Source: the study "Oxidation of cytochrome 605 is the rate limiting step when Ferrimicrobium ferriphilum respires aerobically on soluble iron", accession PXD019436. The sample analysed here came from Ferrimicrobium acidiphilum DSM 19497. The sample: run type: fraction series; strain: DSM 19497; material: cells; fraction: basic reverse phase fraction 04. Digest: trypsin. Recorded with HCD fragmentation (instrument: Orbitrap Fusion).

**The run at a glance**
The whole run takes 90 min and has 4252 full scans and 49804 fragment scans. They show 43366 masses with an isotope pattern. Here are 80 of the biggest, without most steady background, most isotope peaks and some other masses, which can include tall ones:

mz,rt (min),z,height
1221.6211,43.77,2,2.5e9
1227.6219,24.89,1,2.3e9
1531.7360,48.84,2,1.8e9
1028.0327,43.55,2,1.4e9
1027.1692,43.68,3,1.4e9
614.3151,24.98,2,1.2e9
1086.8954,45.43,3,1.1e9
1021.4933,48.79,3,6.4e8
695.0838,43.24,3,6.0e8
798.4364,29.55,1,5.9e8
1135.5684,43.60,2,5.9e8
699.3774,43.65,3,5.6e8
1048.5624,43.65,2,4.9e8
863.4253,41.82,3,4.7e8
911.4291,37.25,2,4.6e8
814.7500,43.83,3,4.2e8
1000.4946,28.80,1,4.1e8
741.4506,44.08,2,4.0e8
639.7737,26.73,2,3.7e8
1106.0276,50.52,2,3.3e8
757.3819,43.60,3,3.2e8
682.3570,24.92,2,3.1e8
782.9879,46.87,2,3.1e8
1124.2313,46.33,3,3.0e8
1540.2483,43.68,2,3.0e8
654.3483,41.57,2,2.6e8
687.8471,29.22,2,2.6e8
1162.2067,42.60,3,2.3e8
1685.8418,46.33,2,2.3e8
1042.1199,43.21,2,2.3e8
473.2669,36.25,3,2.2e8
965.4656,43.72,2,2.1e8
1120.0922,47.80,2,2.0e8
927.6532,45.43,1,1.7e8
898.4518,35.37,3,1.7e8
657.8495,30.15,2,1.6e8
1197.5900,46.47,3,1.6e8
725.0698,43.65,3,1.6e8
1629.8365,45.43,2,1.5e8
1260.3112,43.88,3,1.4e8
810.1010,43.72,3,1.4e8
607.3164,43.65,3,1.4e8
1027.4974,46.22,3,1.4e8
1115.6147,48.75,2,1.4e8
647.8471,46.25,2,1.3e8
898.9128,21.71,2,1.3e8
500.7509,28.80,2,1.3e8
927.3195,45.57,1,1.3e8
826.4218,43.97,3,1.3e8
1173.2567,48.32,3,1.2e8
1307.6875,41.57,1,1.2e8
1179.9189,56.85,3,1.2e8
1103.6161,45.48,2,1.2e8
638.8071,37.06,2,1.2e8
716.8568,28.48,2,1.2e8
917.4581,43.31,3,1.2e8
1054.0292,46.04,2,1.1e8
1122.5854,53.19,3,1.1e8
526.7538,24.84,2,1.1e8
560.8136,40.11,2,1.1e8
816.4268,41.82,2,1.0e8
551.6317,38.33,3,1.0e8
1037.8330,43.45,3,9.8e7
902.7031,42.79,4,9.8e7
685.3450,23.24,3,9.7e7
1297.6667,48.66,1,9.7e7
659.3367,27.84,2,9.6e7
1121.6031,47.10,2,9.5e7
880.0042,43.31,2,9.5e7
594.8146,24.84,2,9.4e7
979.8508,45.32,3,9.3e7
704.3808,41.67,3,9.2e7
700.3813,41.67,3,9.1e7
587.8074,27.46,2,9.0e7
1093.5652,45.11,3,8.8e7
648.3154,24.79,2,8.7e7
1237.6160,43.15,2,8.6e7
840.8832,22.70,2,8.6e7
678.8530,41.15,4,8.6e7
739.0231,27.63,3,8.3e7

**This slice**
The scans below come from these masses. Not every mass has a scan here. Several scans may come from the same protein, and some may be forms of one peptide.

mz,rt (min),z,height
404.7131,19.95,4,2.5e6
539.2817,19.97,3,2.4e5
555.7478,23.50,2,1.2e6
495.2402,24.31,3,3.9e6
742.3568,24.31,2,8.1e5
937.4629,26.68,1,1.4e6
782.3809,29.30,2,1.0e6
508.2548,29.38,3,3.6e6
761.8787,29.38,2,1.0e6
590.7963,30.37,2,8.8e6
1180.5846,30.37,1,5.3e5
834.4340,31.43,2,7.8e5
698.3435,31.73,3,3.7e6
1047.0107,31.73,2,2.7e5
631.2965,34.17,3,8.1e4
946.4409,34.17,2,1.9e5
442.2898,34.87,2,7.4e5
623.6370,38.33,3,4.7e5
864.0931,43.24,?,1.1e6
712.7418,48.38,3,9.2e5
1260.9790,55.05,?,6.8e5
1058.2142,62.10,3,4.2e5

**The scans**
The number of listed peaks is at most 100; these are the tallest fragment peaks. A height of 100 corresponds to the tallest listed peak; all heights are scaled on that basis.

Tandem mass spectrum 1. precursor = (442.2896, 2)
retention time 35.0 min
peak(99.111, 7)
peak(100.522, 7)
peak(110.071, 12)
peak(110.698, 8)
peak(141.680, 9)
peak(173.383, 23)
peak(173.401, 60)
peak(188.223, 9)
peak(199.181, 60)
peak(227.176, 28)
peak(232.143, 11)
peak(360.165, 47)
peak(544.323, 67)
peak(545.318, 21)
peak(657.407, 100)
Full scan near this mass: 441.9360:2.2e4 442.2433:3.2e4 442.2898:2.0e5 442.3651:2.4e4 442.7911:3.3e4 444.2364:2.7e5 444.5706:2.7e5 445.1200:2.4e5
Ion assignments:
- a_2, 199.18
- b_2, 227.18
- y_2, 232.14
- y_6, 544.32
- y_7, 657.41
Ranked matches:
#1 LLLGALAGR: 90%
Protein: Ribonuclease VapC (vapC2, A0A0D8FR16)

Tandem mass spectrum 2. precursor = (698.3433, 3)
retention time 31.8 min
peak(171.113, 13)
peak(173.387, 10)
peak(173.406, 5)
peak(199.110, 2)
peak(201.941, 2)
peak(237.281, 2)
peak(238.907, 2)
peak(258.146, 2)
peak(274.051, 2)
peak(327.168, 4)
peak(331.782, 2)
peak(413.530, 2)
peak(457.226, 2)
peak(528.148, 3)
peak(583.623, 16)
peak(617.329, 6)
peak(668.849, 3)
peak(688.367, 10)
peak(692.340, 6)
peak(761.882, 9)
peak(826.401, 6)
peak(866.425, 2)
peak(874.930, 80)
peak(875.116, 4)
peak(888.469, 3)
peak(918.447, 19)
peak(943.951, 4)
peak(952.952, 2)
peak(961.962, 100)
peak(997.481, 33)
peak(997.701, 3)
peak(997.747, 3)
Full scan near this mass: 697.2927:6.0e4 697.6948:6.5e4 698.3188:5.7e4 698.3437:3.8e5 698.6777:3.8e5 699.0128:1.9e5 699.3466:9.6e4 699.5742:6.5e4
Ion assignments:
- b_2, 171.11
- b_3, 258.15
- b_4-H2O, 327.17
- b_9 2+, 457.23
- y_5, 617.33
- y_11 2+, 668.85
- y_6, 688.37
- prec-H2O 3+, 692.34
- y_13 2+, 761.88
- y_14 2+, 826.40
- y_15-NH3 2+, 866.43
- y_15 2+, 874.93
- y_16 2+, 918.45
- y_17-H2O 2+, 952.95
- y_17 2+, 961.96
- y_18 2+, 997.48
Ranked matches:
#1 VASSPEGERYESIAAEIER: 99%
Protein: Phospho-2-dehydro-3-deoxyheptonate aldolase (aroH1, A0A0D8FY20)

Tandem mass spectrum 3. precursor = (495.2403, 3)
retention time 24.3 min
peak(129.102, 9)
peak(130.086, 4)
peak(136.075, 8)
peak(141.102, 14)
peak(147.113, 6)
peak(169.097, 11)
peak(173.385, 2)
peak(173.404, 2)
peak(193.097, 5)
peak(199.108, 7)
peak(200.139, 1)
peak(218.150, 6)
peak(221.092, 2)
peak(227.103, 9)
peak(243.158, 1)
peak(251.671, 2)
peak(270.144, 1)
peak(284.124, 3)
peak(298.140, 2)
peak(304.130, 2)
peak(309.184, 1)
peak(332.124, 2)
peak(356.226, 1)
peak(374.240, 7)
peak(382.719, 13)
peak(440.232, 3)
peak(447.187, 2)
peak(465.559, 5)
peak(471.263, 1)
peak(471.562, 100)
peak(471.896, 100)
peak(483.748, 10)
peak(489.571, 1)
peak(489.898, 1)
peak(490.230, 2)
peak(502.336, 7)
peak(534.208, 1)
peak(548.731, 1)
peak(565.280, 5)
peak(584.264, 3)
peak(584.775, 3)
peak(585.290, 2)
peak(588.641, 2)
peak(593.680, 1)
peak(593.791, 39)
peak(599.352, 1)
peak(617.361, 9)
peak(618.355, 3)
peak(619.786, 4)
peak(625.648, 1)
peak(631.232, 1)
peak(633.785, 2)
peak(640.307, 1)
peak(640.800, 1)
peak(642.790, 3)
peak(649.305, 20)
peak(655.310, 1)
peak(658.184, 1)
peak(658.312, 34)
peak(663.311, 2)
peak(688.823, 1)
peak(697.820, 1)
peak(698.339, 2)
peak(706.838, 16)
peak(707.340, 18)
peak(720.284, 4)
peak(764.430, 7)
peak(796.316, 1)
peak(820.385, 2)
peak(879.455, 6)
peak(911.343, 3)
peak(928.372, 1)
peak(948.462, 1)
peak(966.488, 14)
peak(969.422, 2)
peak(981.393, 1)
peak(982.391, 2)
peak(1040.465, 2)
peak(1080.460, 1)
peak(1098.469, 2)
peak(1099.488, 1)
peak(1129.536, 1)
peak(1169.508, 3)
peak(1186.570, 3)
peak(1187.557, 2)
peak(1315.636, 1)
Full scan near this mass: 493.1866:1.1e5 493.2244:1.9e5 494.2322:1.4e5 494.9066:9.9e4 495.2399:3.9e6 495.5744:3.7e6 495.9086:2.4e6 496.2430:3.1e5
Ion assignments:
- y_1-H2O, 129.10
- y_1-NH3, 130.09
- Y immonium, 136.08
- a_2, 141.10
- y_1, 147.11
- b_2, 169.10
- internal GY-CO, 193.10
- internal PE-CO, 199.11
- y_2-H2O, 200.14
- y_2, 218.15
- internal GY, 221.09
- internal PE, 227.10
- y_5-NH3 2+, 243.16
- y_5 2+, 251.67
- a_3, 270.14
- internal PEG, 284.12
- b_3, 298.14
- y_6 2+, 309.18
- y_4-H2O, 356.23
- y_4, 374.24
- y_7 2+, 382.72
- y_8 2+, 440.23
- internal PEGY, 447.19
- y_13 3+, 471.56
- y_13 3+ isotope, 471.90
- y_9 2+, 483.75
- y_5, 502.34
- y_10 2+, 565.28
- y_11 2+, 593.79
- y_6-H2O, 599.35
- y_6, 617.36
- b_12 2+, 633.79
- y_12-H2O 2+, 649.31
- y_12 2+, 658.31
- y_13 2+, 706.84
- y_13 2+ isotope, 707.34
- b_7, 720.28
- y_7, 764.43
- y_8, 879.46
- y_9, 966.49
- y_11, 1186.57
Ranked matches:
#1 APEGYSDFDKGVAK: 99%
Protein: Glutathione-independent formaldehyde dehydrogenase (fdhA, A0A0D8FW21)

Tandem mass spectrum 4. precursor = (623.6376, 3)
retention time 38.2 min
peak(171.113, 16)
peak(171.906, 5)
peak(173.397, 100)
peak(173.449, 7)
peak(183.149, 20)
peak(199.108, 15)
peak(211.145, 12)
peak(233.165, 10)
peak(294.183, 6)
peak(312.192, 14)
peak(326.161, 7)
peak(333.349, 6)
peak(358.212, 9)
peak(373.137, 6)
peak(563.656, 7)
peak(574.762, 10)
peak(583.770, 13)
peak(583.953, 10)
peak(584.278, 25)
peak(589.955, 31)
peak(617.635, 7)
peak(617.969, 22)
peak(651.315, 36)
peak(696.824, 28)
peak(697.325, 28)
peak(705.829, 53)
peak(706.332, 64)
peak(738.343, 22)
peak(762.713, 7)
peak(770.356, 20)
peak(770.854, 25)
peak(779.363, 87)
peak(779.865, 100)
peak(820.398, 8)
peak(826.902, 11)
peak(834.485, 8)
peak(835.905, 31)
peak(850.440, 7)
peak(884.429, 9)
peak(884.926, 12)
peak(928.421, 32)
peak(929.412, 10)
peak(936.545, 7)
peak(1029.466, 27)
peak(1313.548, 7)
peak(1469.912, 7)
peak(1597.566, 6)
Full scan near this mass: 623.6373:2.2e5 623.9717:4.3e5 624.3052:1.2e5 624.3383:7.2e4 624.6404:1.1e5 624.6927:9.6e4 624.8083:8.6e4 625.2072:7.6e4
Ion assignments:
- a_2, 171.11
- internal PI-CO, 183.15
- b_2, 199.11
- internal PI, 211.15
- b_3-H2O, 294.18
- b_3, 312.19
- y_5 2+, 326.16
- internal PIF, 358.21
- y_9-H2O 2+, 574.76
- y_9 2+, 583.77
- y_14 3+, 589.96
- prec-H2O 3+, 617.64
- prec-NH3 3+, 617.97
- y_5, 651.32
- y_11-H2O 2+, 696.82
- y_11-NH3 2+, 697.33
- y_11 2+, 705.83
- y_11 2+ isotope, 706.33
- y_6, 738.34
- y_12-H2O 2+, 770.36
- y_12-NH3 2+, 770.85
- y_12 2+, 779.36
- y_12 2+ isotope, 779.87
- y_13-H2O 2+, 826.90
- y_13 2+, 835.91
- y_14 2+, 884.43
- y_14 2+ isotope, 884.93
- y_7, 928.42
- y_8, 1029.47
Ranked matches:
#1 TPIFPFHTW(+3.99)SPDTYR: 90%
Protein: NADH-quinone oxidoreductase subunit M (nuoM, A0A0D8FWL1)

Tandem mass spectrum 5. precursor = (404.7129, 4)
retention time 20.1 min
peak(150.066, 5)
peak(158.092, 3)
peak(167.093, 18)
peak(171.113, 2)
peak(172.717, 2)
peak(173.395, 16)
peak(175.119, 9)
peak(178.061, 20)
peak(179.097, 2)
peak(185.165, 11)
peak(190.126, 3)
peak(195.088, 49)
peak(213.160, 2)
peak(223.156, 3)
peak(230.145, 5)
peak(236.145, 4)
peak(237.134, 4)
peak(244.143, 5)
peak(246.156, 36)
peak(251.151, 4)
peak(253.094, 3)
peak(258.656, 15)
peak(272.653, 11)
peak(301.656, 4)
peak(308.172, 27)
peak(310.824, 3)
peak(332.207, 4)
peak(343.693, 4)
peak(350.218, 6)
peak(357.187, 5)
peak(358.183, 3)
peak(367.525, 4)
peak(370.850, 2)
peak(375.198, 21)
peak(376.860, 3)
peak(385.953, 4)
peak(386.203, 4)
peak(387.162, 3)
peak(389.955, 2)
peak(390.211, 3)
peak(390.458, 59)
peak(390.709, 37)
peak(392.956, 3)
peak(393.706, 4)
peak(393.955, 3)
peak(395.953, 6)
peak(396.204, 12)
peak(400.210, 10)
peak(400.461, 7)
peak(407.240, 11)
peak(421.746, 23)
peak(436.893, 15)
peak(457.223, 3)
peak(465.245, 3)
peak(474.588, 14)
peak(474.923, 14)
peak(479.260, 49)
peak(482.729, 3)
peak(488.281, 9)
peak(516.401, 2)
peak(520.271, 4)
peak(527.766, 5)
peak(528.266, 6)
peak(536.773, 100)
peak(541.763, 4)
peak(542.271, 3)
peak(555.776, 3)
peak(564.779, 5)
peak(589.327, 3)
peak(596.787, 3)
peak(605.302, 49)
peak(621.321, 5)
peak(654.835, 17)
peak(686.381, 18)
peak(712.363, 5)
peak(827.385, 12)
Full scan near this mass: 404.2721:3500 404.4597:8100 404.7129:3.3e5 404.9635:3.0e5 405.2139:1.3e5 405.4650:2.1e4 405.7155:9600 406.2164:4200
Ion assignments:
- y_1-NH3, 158.09
- a_2, 167.09
- y_1, 175.12
- y_3-H2O 2+, 179.10
- internal IV-CO, 185.17
- b_2, 195.09
- internal IV, 213.16
- internal HI-CO, 223.16
- internal VH, 237.13
- y_2, 246.16
- internal HI, 251.15
- internal HD, 253.09
- b_5 2+, 272.65
- b_3, 308.17
- b_8 3+, 310.82
- y_6 2+, 343.69
- internal HIV, 350.22
- y_3-H2O, 357.19
- y_9 3+, 358.18
- y_3, 375.20
- b_10 3+, 376.86
- internal DDR, 387.16
- y_13 4+, 390.46
- y_13 4+ isotope, 390.71
- prec-H2O 4+, 400.21
- prec-H2O 4+ isotope, 400.46
- b_4, 407.24
- y_7 2+, 421.75
- y_11 3+, 436.89
- internal IVHD, 465.25
- y_12 3+, 474.59
- y_12 3+ isotope, 474.92
- y_8 2+, 479.26
- y_4, 488.28
- y_13 3+, 520.27
- y_9-H2O 2+, 527.77
- y_9 2+, 536.77
- b_10-H2O 2+, 555.78
- b_10 2+, 564.78
- y_5, 589.33
- y_10-NH3 2+, 596.79
- y_10 2+, 605.30
- b_11 2+, 621.32
- y_11 2+, 654.84
- y_6, 686.38
- b_13-H2O 2+, 712.36
Ranked matches:
#1 GHIVHDDRPTLEAR: 99%
Protein: Phospho-2-dehydro-3-deoxyheptonate aldolase (aroH1, A0A0D8FY20)

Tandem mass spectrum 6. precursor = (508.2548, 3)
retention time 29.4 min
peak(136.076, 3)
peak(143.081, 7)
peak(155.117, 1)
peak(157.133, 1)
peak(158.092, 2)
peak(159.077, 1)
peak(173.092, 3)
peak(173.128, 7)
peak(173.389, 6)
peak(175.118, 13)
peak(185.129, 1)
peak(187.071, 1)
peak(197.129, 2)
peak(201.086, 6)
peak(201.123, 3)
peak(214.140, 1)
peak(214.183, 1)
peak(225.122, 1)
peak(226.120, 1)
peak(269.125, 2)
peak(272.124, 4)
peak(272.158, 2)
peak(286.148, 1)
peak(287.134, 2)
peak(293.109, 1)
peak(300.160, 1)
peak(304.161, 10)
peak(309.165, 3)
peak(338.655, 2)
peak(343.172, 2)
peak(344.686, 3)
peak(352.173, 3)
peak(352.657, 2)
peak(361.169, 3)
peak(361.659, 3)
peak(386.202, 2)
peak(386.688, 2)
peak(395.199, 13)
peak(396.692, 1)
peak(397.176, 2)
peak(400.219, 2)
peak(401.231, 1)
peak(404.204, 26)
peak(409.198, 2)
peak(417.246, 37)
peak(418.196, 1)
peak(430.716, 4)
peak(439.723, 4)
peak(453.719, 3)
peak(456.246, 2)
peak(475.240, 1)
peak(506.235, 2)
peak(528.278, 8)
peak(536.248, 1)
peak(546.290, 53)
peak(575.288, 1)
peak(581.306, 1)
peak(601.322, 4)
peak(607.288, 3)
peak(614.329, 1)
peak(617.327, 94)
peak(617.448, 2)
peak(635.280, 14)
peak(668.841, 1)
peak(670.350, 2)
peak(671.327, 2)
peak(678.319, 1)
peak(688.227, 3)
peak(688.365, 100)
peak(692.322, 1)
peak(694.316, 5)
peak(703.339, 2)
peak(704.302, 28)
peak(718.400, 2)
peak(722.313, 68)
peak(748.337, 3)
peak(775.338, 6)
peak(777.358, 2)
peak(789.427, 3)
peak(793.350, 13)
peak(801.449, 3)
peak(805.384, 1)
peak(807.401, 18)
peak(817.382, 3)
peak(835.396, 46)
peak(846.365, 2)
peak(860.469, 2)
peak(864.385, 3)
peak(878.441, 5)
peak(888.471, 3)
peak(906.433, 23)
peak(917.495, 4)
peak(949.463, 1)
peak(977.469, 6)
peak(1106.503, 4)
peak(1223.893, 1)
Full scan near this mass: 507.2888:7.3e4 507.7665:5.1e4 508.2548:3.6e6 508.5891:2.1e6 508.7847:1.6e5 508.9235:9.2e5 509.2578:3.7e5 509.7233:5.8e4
Against scan 2, the neutral mass is about 570.27 Da lighter. The peaks in common include scan 2's y_5, y_6 and y_11 2+.
Ion assignments:
- Y immonium, 136.08
- internal AA, 143.08
- internal IA-CO, 157.13
- y_1-NH3, 158.09
- a_2, 159.08
- internal AE-CO, 173.09
- internal SI-CO, 173.13
- y_1, 175.12
- internal IA, 185.13
- b_2, 187.07
- internal AE, 201.09
- internal SI, 201.12
- internal AAE, 272.12
- internal SIA, 272.16
- y_2-H2O, 286.15
- y_2-NH3, 287.13
- y_5-H2O 2+, 300.16
- y_2, 304.16
- y_5 2+, 309.17
- b_3, 343.17
- y_6 2+, 344.69
- b_6-H2O 2+, 352.66
- b_6 2+, 361.66
- y_3-NH3, 400.22
- y_7 2+, 401.23
- b_7-H2O 2+, 409.20
- y_3, 417.25
- b_7 2+, 418.20
- b_8 2+, 453.72
- b_4, 506.24
- y_4-H2O, 528.28
- internal RYES, 536.25
- y_4, 546.29
- a_5, 607.29
- y_5, 617.33
- b_5, 635.28
- y_11 2+, 668.84
- y_6-H2O, 670.35
- y_6-NH3, 671.33
- y_6, 688.37
- a_6, 694.32
- b_6-H2O, 704.30
- b_6, 722.31
- y_7, 801.45
- a_7, 807.40
- b_7-H2O, 817.38
- b_7, 835.40
- a_8, 878.44
- y_8, 888.47
- b_8, 906.43
- b_9, 977.47
- b_10, 1106.50
Ranked matches:
#1 GERYESIAAEIER: 99%
Protein: Phospho-2-dehydro-3-deoxyheptonate aldolase (aroH1, A0A0D8FY20)

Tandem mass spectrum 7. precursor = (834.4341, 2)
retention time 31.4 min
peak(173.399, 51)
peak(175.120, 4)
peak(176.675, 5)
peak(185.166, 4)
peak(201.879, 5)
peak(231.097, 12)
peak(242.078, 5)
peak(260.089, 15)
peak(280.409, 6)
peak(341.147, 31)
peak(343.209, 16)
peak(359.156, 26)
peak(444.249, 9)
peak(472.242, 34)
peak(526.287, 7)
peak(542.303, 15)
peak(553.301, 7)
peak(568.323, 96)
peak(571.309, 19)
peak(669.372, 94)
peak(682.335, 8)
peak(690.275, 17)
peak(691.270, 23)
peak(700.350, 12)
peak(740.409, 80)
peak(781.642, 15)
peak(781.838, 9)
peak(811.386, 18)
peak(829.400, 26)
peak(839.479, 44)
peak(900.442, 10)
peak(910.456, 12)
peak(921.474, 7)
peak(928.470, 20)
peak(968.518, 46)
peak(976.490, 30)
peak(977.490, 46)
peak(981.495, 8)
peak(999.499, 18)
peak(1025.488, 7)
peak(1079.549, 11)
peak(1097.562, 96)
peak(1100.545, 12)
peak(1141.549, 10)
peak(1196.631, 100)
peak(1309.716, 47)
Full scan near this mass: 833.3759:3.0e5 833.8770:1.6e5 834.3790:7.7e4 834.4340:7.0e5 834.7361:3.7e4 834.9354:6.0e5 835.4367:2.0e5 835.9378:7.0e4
Ion assignments:
- y_1, 175.12
- b_3-H2O, 242.08
- b_3, 260.09
- b_4-H2O, 341.15
- y_3, 343.21
- b_4, 359.16
- a_5, 444.25
- b_5, 472.24
- b_6-H2O, 553.30
- y_5, 568.32
- b_6, 571.31
- y_6, 669.37
- b_7-H2O, 682.34
- b_7, 700.35
- y_7, 740.41
- b_8-H2O, 811.39
- b_8, 829.40
- y_8, 839.48
- b_9-H2O, 910.46
- b_9, 928.47
- y_9, 968.52
- b_10-H2O, 981.50
- b_10, 999.50
- y_10-H2O, 1079.55
- y_10, 1097.56
- b_11, 1100.55
- y_11, 1196.63
- y_12, 1309.72
Ranked matches:
#1 N(+0.98)GSVIVEEVATPQPAR: 99%
Protein: Phthiocerol synthesis polyketide synthase type I PpsC (ppsC, A0A0D8FW97)

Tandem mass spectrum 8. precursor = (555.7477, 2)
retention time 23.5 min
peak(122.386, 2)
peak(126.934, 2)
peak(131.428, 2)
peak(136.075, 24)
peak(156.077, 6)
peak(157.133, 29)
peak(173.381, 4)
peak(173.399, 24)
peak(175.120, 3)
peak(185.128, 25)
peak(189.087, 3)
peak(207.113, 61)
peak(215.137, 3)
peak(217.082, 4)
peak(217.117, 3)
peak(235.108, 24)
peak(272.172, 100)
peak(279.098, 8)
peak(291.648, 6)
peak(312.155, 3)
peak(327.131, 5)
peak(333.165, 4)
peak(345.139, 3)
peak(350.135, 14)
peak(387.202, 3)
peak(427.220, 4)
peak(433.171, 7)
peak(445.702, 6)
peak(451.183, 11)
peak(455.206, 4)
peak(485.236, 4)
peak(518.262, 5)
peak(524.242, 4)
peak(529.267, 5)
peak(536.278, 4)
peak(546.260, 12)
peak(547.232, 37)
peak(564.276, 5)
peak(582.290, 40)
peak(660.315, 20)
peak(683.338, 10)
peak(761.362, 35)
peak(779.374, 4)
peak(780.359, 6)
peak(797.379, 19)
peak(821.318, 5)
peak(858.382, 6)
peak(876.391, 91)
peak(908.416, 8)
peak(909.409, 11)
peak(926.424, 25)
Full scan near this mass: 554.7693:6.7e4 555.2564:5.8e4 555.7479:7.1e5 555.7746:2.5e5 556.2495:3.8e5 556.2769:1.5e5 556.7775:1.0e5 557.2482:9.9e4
Ion assignments:
- Y immonium, 136.08
- y_1, 175.12
- internal DT-CO, 189.09
- a_2, 207.11
- internal DT, 217.08
- b_2, 235.11
- y_2, 272.17
- internal YD, 279.10
- b_3, 350.14
- y_3, 387.20
- b_4-H2O, 433.17
- b_4, 451.18
- b_5-H2O, 546.26
- y_4, 547.23
- y_5, 660.32
- y_6, 761.36
- b_7-H2O, 821.32
- y_7-H2O, 858.38
- y_7, 876.39
Ranked matches:
#1 AYDTIC(+57.02)DPR: 99%
Protein: Phospho-2-dehydro-3-deoxyheptonate aldolase (aroH1, A0A0D8FY20)

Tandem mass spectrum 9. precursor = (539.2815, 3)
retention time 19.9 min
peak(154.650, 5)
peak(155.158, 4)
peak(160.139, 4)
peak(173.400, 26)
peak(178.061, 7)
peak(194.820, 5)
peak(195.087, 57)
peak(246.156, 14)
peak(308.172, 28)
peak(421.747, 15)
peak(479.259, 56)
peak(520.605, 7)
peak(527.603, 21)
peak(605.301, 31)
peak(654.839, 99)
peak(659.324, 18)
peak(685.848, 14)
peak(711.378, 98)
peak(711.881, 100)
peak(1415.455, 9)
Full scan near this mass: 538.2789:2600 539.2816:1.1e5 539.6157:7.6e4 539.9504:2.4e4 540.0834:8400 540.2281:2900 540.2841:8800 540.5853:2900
The same neutral mass as scan 5, at another charge and at about the same time. Recurring here: that scan's b_2, b_3, y_2, y_7 2+, y_8 2+, y_10 2+ and y_11 2+.
Ion assignments:
- b_2, 195.09
- y_2, 246.16
- b_3, 308.17
- y_7 2+, 421.75
- y_8 2+, 479.26
- y_10 2+, 605.30
- y_11 2+, 654.84
- b_6, 659.32
- b_12 2+, 685.85
- y_12 2+, 711.38
- y_12 2+ isotope, 711.88
Ranked matches:
#1 GHIVHDDRPTLEAR: 90%
Protein: Phospho-2-dehydro-3-deoxyheptonate aldolase (aroH1, A0A0D8FY20)

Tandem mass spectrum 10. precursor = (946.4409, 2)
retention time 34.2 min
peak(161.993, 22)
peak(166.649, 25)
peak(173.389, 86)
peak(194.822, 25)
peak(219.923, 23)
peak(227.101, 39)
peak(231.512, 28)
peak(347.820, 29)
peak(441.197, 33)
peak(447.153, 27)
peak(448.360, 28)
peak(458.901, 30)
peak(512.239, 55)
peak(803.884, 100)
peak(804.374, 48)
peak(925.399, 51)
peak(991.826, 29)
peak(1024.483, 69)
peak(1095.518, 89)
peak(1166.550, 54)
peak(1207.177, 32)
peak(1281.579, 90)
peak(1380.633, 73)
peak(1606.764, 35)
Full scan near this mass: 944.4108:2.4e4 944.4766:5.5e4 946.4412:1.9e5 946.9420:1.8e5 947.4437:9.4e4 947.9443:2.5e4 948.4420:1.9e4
Ion assignments:
- internal EP, 227.10
- internal PEVD, 441.20
- b_5, 512.24
- y_15 2+, 803.88
- y_8, 925.40
- y_9, 1024.48
- y_10, 1095.52
- y_11, 1166.55
- y_12, 1281.58
- y_13, 1380.63
- y_15, 1606.76
Ranked matches:
#1 VGEPEVDAAVDC(+57.02)VGFEAK: 90%
Protein: Glutathione-independent formaldehyde dehydrogenase (fdhA, A0A0D8FW21)

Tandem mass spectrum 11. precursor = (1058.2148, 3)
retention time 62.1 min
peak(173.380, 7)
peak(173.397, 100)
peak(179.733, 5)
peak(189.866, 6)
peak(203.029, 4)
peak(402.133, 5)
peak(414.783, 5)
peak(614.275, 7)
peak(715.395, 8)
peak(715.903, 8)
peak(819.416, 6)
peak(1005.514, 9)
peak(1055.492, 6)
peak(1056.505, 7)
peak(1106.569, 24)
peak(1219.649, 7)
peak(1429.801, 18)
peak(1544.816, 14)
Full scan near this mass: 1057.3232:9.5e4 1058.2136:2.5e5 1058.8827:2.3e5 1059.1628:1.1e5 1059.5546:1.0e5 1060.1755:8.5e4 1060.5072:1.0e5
Ion assignments:
- b_6, 614.28
- y_14 2+, 715.40
- y_14 2+ isotope, 715.90
- y_8, 819.42
- y_10, 1005.51
- b_11, 1055.49
- b_11 isotope, 1056.51
- y_11, 1106.57
- y_12, 1219.65
- y_14, 1429.80
- y_15, 1544.82
Ranked matches:
#1 DLADQAIDAAASISATLDPLITSVNELGGTTK selected as M+1: 90%
Protein: Methyl-accepting chemotaxis protein McpA (mcpA, A0A0D8FWC1)

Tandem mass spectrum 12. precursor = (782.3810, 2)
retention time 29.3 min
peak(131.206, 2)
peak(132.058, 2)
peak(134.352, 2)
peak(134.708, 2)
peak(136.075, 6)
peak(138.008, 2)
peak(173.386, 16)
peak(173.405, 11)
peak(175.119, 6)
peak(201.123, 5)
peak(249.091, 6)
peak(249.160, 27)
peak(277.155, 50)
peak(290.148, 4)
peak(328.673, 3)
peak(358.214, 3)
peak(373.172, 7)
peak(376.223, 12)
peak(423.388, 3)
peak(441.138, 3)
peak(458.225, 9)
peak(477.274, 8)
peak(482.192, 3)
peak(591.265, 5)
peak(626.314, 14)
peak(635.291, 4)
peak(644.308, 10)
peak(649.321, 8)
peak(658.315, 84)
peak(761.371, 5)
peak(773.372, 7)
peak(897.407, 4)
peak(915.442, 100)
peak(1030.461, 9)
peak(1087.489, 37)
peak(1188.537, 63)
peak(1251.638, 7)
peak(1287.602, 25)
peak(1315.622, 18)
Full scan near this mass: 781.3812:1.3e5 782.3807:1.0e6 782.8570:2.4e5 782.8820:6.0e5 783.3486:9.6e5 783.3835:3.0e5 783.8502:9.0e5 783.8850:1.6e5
Ion assignments:
- Y immonium, 136.08
- y_2-NH3, 201.12
- a_2, 249.16
- b_2, 277.16
- b_3-H2O, 358.21
- internal VTGD, 373.17
- b_3, 376.22
- y_9 2+, 458.23
- b_4, 477.27
- y_5, 591.27
- y_13 2+, 644.31
- b_6, 649.32
- y_7, 761.37
- prec-H2O 2+, 773.37
- y_9, 915.44
- y_10, 1030.46
- y_11, 1087.49
- y_12, 1188.54
- y_13, 1287.60
Ranked matches:
#1 LYVTGDPGGIDEEAK: 99%
Protein: Glutathione-independent formaldehyde dehydrogenase (fdhA, A0A0D8FW21)

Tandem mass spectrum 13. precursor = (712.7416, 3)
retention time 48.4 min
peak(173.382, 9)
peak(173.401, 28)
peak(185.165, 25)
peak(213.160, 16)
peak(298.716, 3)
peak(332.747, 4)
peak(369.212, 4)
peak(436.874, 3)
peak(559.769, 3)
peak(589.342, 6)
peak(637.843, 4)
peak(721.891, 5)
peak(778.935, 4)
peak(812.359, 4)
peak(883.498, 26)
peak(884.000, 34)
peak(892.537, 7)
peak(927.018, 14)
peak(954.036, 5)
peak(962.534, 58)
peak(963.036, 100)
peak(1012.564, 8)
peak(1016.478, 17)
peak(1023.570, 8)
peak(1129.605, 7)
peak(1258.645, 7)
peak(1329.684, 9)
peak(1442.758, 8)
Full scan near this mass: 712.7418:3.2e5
Ion assignments:
- a_2, 185.17
- b_2, 213.16
- internal ASPL, 369.21
- y_12 2+, 721.89
- y_15 2+, 883.50
- y_15 2+ isotope, 884.00
- y_16 2+, 927.02
- y_17 2+, 962.53
- y_17 2+ isotope, 963.04
- y_9, 1129.61
- y_10, 1258.65
- y_11, 1329.68
- y_12, 1442.76
Ranked matches:
#1 LVASPLLLAELEDVLC(+57.02)RPK: 90%
Protein: Ribonuclease VapC (vapC2, A0A0D8FR16)

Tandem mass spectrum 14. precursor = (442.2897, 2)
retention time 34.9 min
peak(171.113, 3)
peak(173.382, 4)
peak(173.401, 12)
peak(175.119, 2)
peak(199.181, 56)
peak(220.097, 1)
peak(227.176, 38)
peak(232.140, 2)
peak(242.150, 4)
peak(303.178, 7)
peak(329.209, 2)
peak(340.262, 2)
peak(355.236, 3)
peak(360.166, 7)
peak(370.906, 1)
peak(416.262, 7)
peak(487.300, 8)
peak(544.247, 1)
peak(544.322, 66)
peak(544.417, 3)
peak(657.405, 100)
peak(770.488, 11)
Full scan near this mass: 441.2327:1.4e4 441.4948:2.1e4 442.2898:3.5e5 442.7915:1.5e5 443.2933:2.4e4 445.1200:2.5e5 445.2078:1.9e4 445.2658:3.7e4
Same precursor as scan 1 and at about the same time. Shared peaks include scan 1's b_2, y_2, y_6 and y_7.
Ion assignments:
- internal LG, 171.11
- y_1, 175.12
- a_2, 199.18
- b_2, 227.18
- y_2, 232.14
- internal LGA, 242.15
- y_3, 303.18
- y_7 2+, 329.21
- b_3, 340.26
- internal LLGA, 355.24
- y_4, 416.26
- y_5, 487.30
- y_6, 544.32
- y_7, 657.41
- y_8, 770.49
Ranked matches:
#1 LLLGALAGR: 99%
Protein: Ribonuclease VapC (vapC2, A0A0D8FR16)

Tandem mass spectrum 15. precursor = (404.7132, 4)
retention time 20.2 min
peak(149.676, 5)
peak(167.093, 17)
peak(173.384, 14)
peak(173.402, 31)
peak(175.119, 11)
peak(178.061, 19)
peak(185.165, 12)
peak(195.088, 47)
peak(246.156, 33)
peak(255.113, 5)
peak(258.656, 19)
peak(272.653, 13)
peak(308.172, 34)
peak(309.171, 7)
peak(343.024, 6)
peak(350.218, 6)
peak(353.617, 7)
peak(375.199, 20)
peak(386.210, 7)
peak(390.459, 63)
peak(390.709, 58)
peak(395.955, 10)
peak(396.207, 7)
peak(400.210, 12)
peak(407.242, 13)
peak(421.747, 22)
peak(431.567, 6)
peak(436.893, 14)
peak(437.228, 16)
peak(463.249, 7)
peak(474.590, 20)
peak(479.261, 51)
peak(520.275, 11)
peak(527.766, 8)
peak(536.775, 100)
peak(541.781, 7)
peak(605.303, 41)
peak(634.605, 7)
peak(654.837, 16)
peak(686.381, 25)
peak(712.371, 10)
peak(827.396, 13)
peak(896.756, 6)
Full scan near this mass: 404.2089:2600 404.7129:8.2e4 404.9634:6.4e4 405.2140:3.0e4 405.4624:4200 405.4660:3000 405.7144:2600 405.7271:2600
The same neutral mass as scan 9, in a different charge state and at about the same time. Shared peaks include scan 9's b_2, b_3, y_2, y_7 2+, y_8 2+, y_10 2+ and y_11 2+.
Ion assignments:
- a_2, 167.09
- y_1, 175.12
- b_2, 195.09
- y_2, 246.16
- b_5 2+, 272.65
- b_3, 308.17
- internal HIV, 350.22
- y_3, 375.20
- y_13 4+, 390.46
- y_13 4+ isotope, 390.71
- prec-H2O 4+, 400.21
- b_4, 407.24
- y_7 2+, 421.75
- y_11 3+, 436.89
- y_11 3+ isotope, 437.23
- y_12 3+, 474.59
- y_8 2+, 479.26
- y_13 3+, 520.28
- y_9-H2O 2+, 527.77
- y_9 2+, 536.78
- y_10 2+, 605.30
- y_11 2+, 654.84
- y_6, 686.38
Ranked matches:
#1 GHIVHDDRPTLEAR: 99%
Protein: Phospho-2-dehydro-3-deoxyheptonate aldolase (aroH1, A0A0D8FY20)

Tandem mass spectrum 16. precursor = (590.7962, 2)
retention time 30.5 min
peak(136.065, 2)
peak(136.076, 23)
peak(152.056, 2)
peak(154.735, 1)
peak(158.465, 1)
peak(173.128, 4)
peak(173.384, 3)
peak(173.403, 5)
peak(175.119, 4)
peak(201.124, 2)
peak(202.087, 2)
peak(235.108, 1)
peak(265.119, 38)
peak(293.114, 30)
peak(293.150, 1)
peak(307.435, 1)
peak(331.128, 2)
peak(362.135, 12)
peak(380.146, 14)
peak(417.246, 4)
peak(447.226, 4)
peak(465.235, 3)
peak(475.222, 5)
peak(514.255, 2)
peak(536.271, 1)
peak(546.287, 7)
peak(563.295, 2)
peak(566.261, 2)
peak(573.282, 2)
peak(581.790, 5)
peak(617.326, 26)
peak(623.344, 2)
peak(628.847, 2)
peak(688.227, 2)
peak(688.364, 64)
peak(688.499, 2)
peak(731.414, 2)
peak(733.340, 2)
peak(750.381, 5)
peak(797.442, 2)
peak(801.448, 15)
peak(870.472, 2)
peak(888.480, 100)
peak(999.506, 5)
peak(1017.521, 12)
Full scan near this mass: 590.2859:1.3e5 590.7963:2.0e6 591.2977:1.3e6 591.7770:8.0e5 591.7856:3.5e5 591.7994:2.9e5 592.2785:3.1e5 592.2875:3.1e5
Against scan 6, the neutral mass is about 342.16 Da lighter. Recurring here: scan 6's y_1, y_3, y_4, y_5, y_6, y_7 and y_8. Shifted by that mass: that scan's b_5 to 293.11 (b_2 here), b_6 to 380.15 (b_3 here).
Ion assignments:
- Y immonium, 136.08
- internal SI-CO, 173.13
- y_1, 175.12
- internal SI, 201.12
- a_2, 265.12
- b_2, 293.11
- b_3-H2O, 362.14
- b_3, 380.15
- y_3, 417.25
- b_4-H2O, 475.22
- y_4, 546.29
- prec-H2O 2+, 581.79
- y_5, 617.33
- y_6, 688.36
- y_7, 801.45
- y_8-H2O, 870.47
- y_8, 888.48
- y_9-H2O, 999.51
- y_9, 1017.52
Ranked matches:
#1 YESIAAEIER: 99%
Protein: Phospho-2-dehydro-3-deoxyheptonate aldolase (aroH1, A0A0D8FY20)

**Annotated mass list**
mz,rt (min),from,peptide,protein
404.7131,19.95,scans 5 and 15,GHIVHDDRPTLEAR,aroH1
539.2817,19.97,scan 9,GHIVHDDRPTLEAR,aroH1
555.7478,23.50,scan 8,AYDTIC(+57.02)DPR,aroH1
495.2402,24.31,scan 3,APEGYSDFDKGVAK,fdhA
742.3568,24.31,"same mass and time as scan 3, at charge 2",APEGYSDFDKGVAK,fdhA
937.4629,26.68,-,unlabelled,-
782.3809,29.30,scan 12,LYVTGDPGGIDEEAK,fdhA
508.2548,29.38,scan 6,GERYESIAAEIER,aroH1
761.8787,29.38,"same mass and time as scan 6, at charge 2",GERYESIAAEIER,aroH1
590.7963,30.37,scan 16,YESIAAEIER,aroH1
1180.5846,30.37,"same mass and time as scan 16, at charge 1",YESIAAEIER,aroH1
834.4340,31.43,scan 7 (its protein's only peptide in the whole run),N(+0.98)GSVIVEEVATPQPAR,ppsC (rests on one peptide)
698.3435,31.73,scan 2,VASSPEGERYESIAAEIER,aroH1
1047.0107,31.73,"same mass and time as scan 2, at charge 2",VASSPEGERYESIAAEIER,aroH1
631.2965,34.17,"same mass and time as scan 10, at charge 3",VGEPEVDAAVDC(+57.02)VGFEAK,fdhA
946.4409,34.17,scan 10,VGEPEVDAAVDC(+57.02)VGFEAK,fdhA
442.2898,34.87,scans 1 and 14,LLLGALAGR,vapC2
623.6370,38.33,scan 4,TPIFPFHTW(+3.99)SPDTYR,nuoM
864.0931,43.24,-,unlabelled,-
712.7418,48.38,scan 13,LVASPLLLAELEDVLC(+57.02)RPK,vapC2
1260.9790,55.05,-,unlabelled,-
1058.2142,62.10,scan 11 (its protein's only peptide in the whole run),DLADQAIDAAASISATLDPLITSVNELGGTTK selected as M+1,mcpA (rests on one peptide)

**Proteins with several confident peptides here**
- Scans 1, 13 and 14: 2 peptides of Ribonuclease VapC (vapC2, A0A0D8FR16). These scans cover residues 28-36 and 39-57 of its 142 residues.
- Scans 2, 5, 6, 8, 9, 15 and 16: 5 peptides of Phospho-2-dehydro-3-deoxyheptonate aldolase (aroH1, A0A0D8FY20). These scans cover residues 134-147, 190-208 and 420-428 of its 447 residues.
- Scans 3, 10 and 12: 3 peptides of Glutathione-independent formaldehyde dehydrogenase (fdhA, A0A0D8FW21). These scans cover residues 260-277, 309-323 and 380-393 of its 405 residues.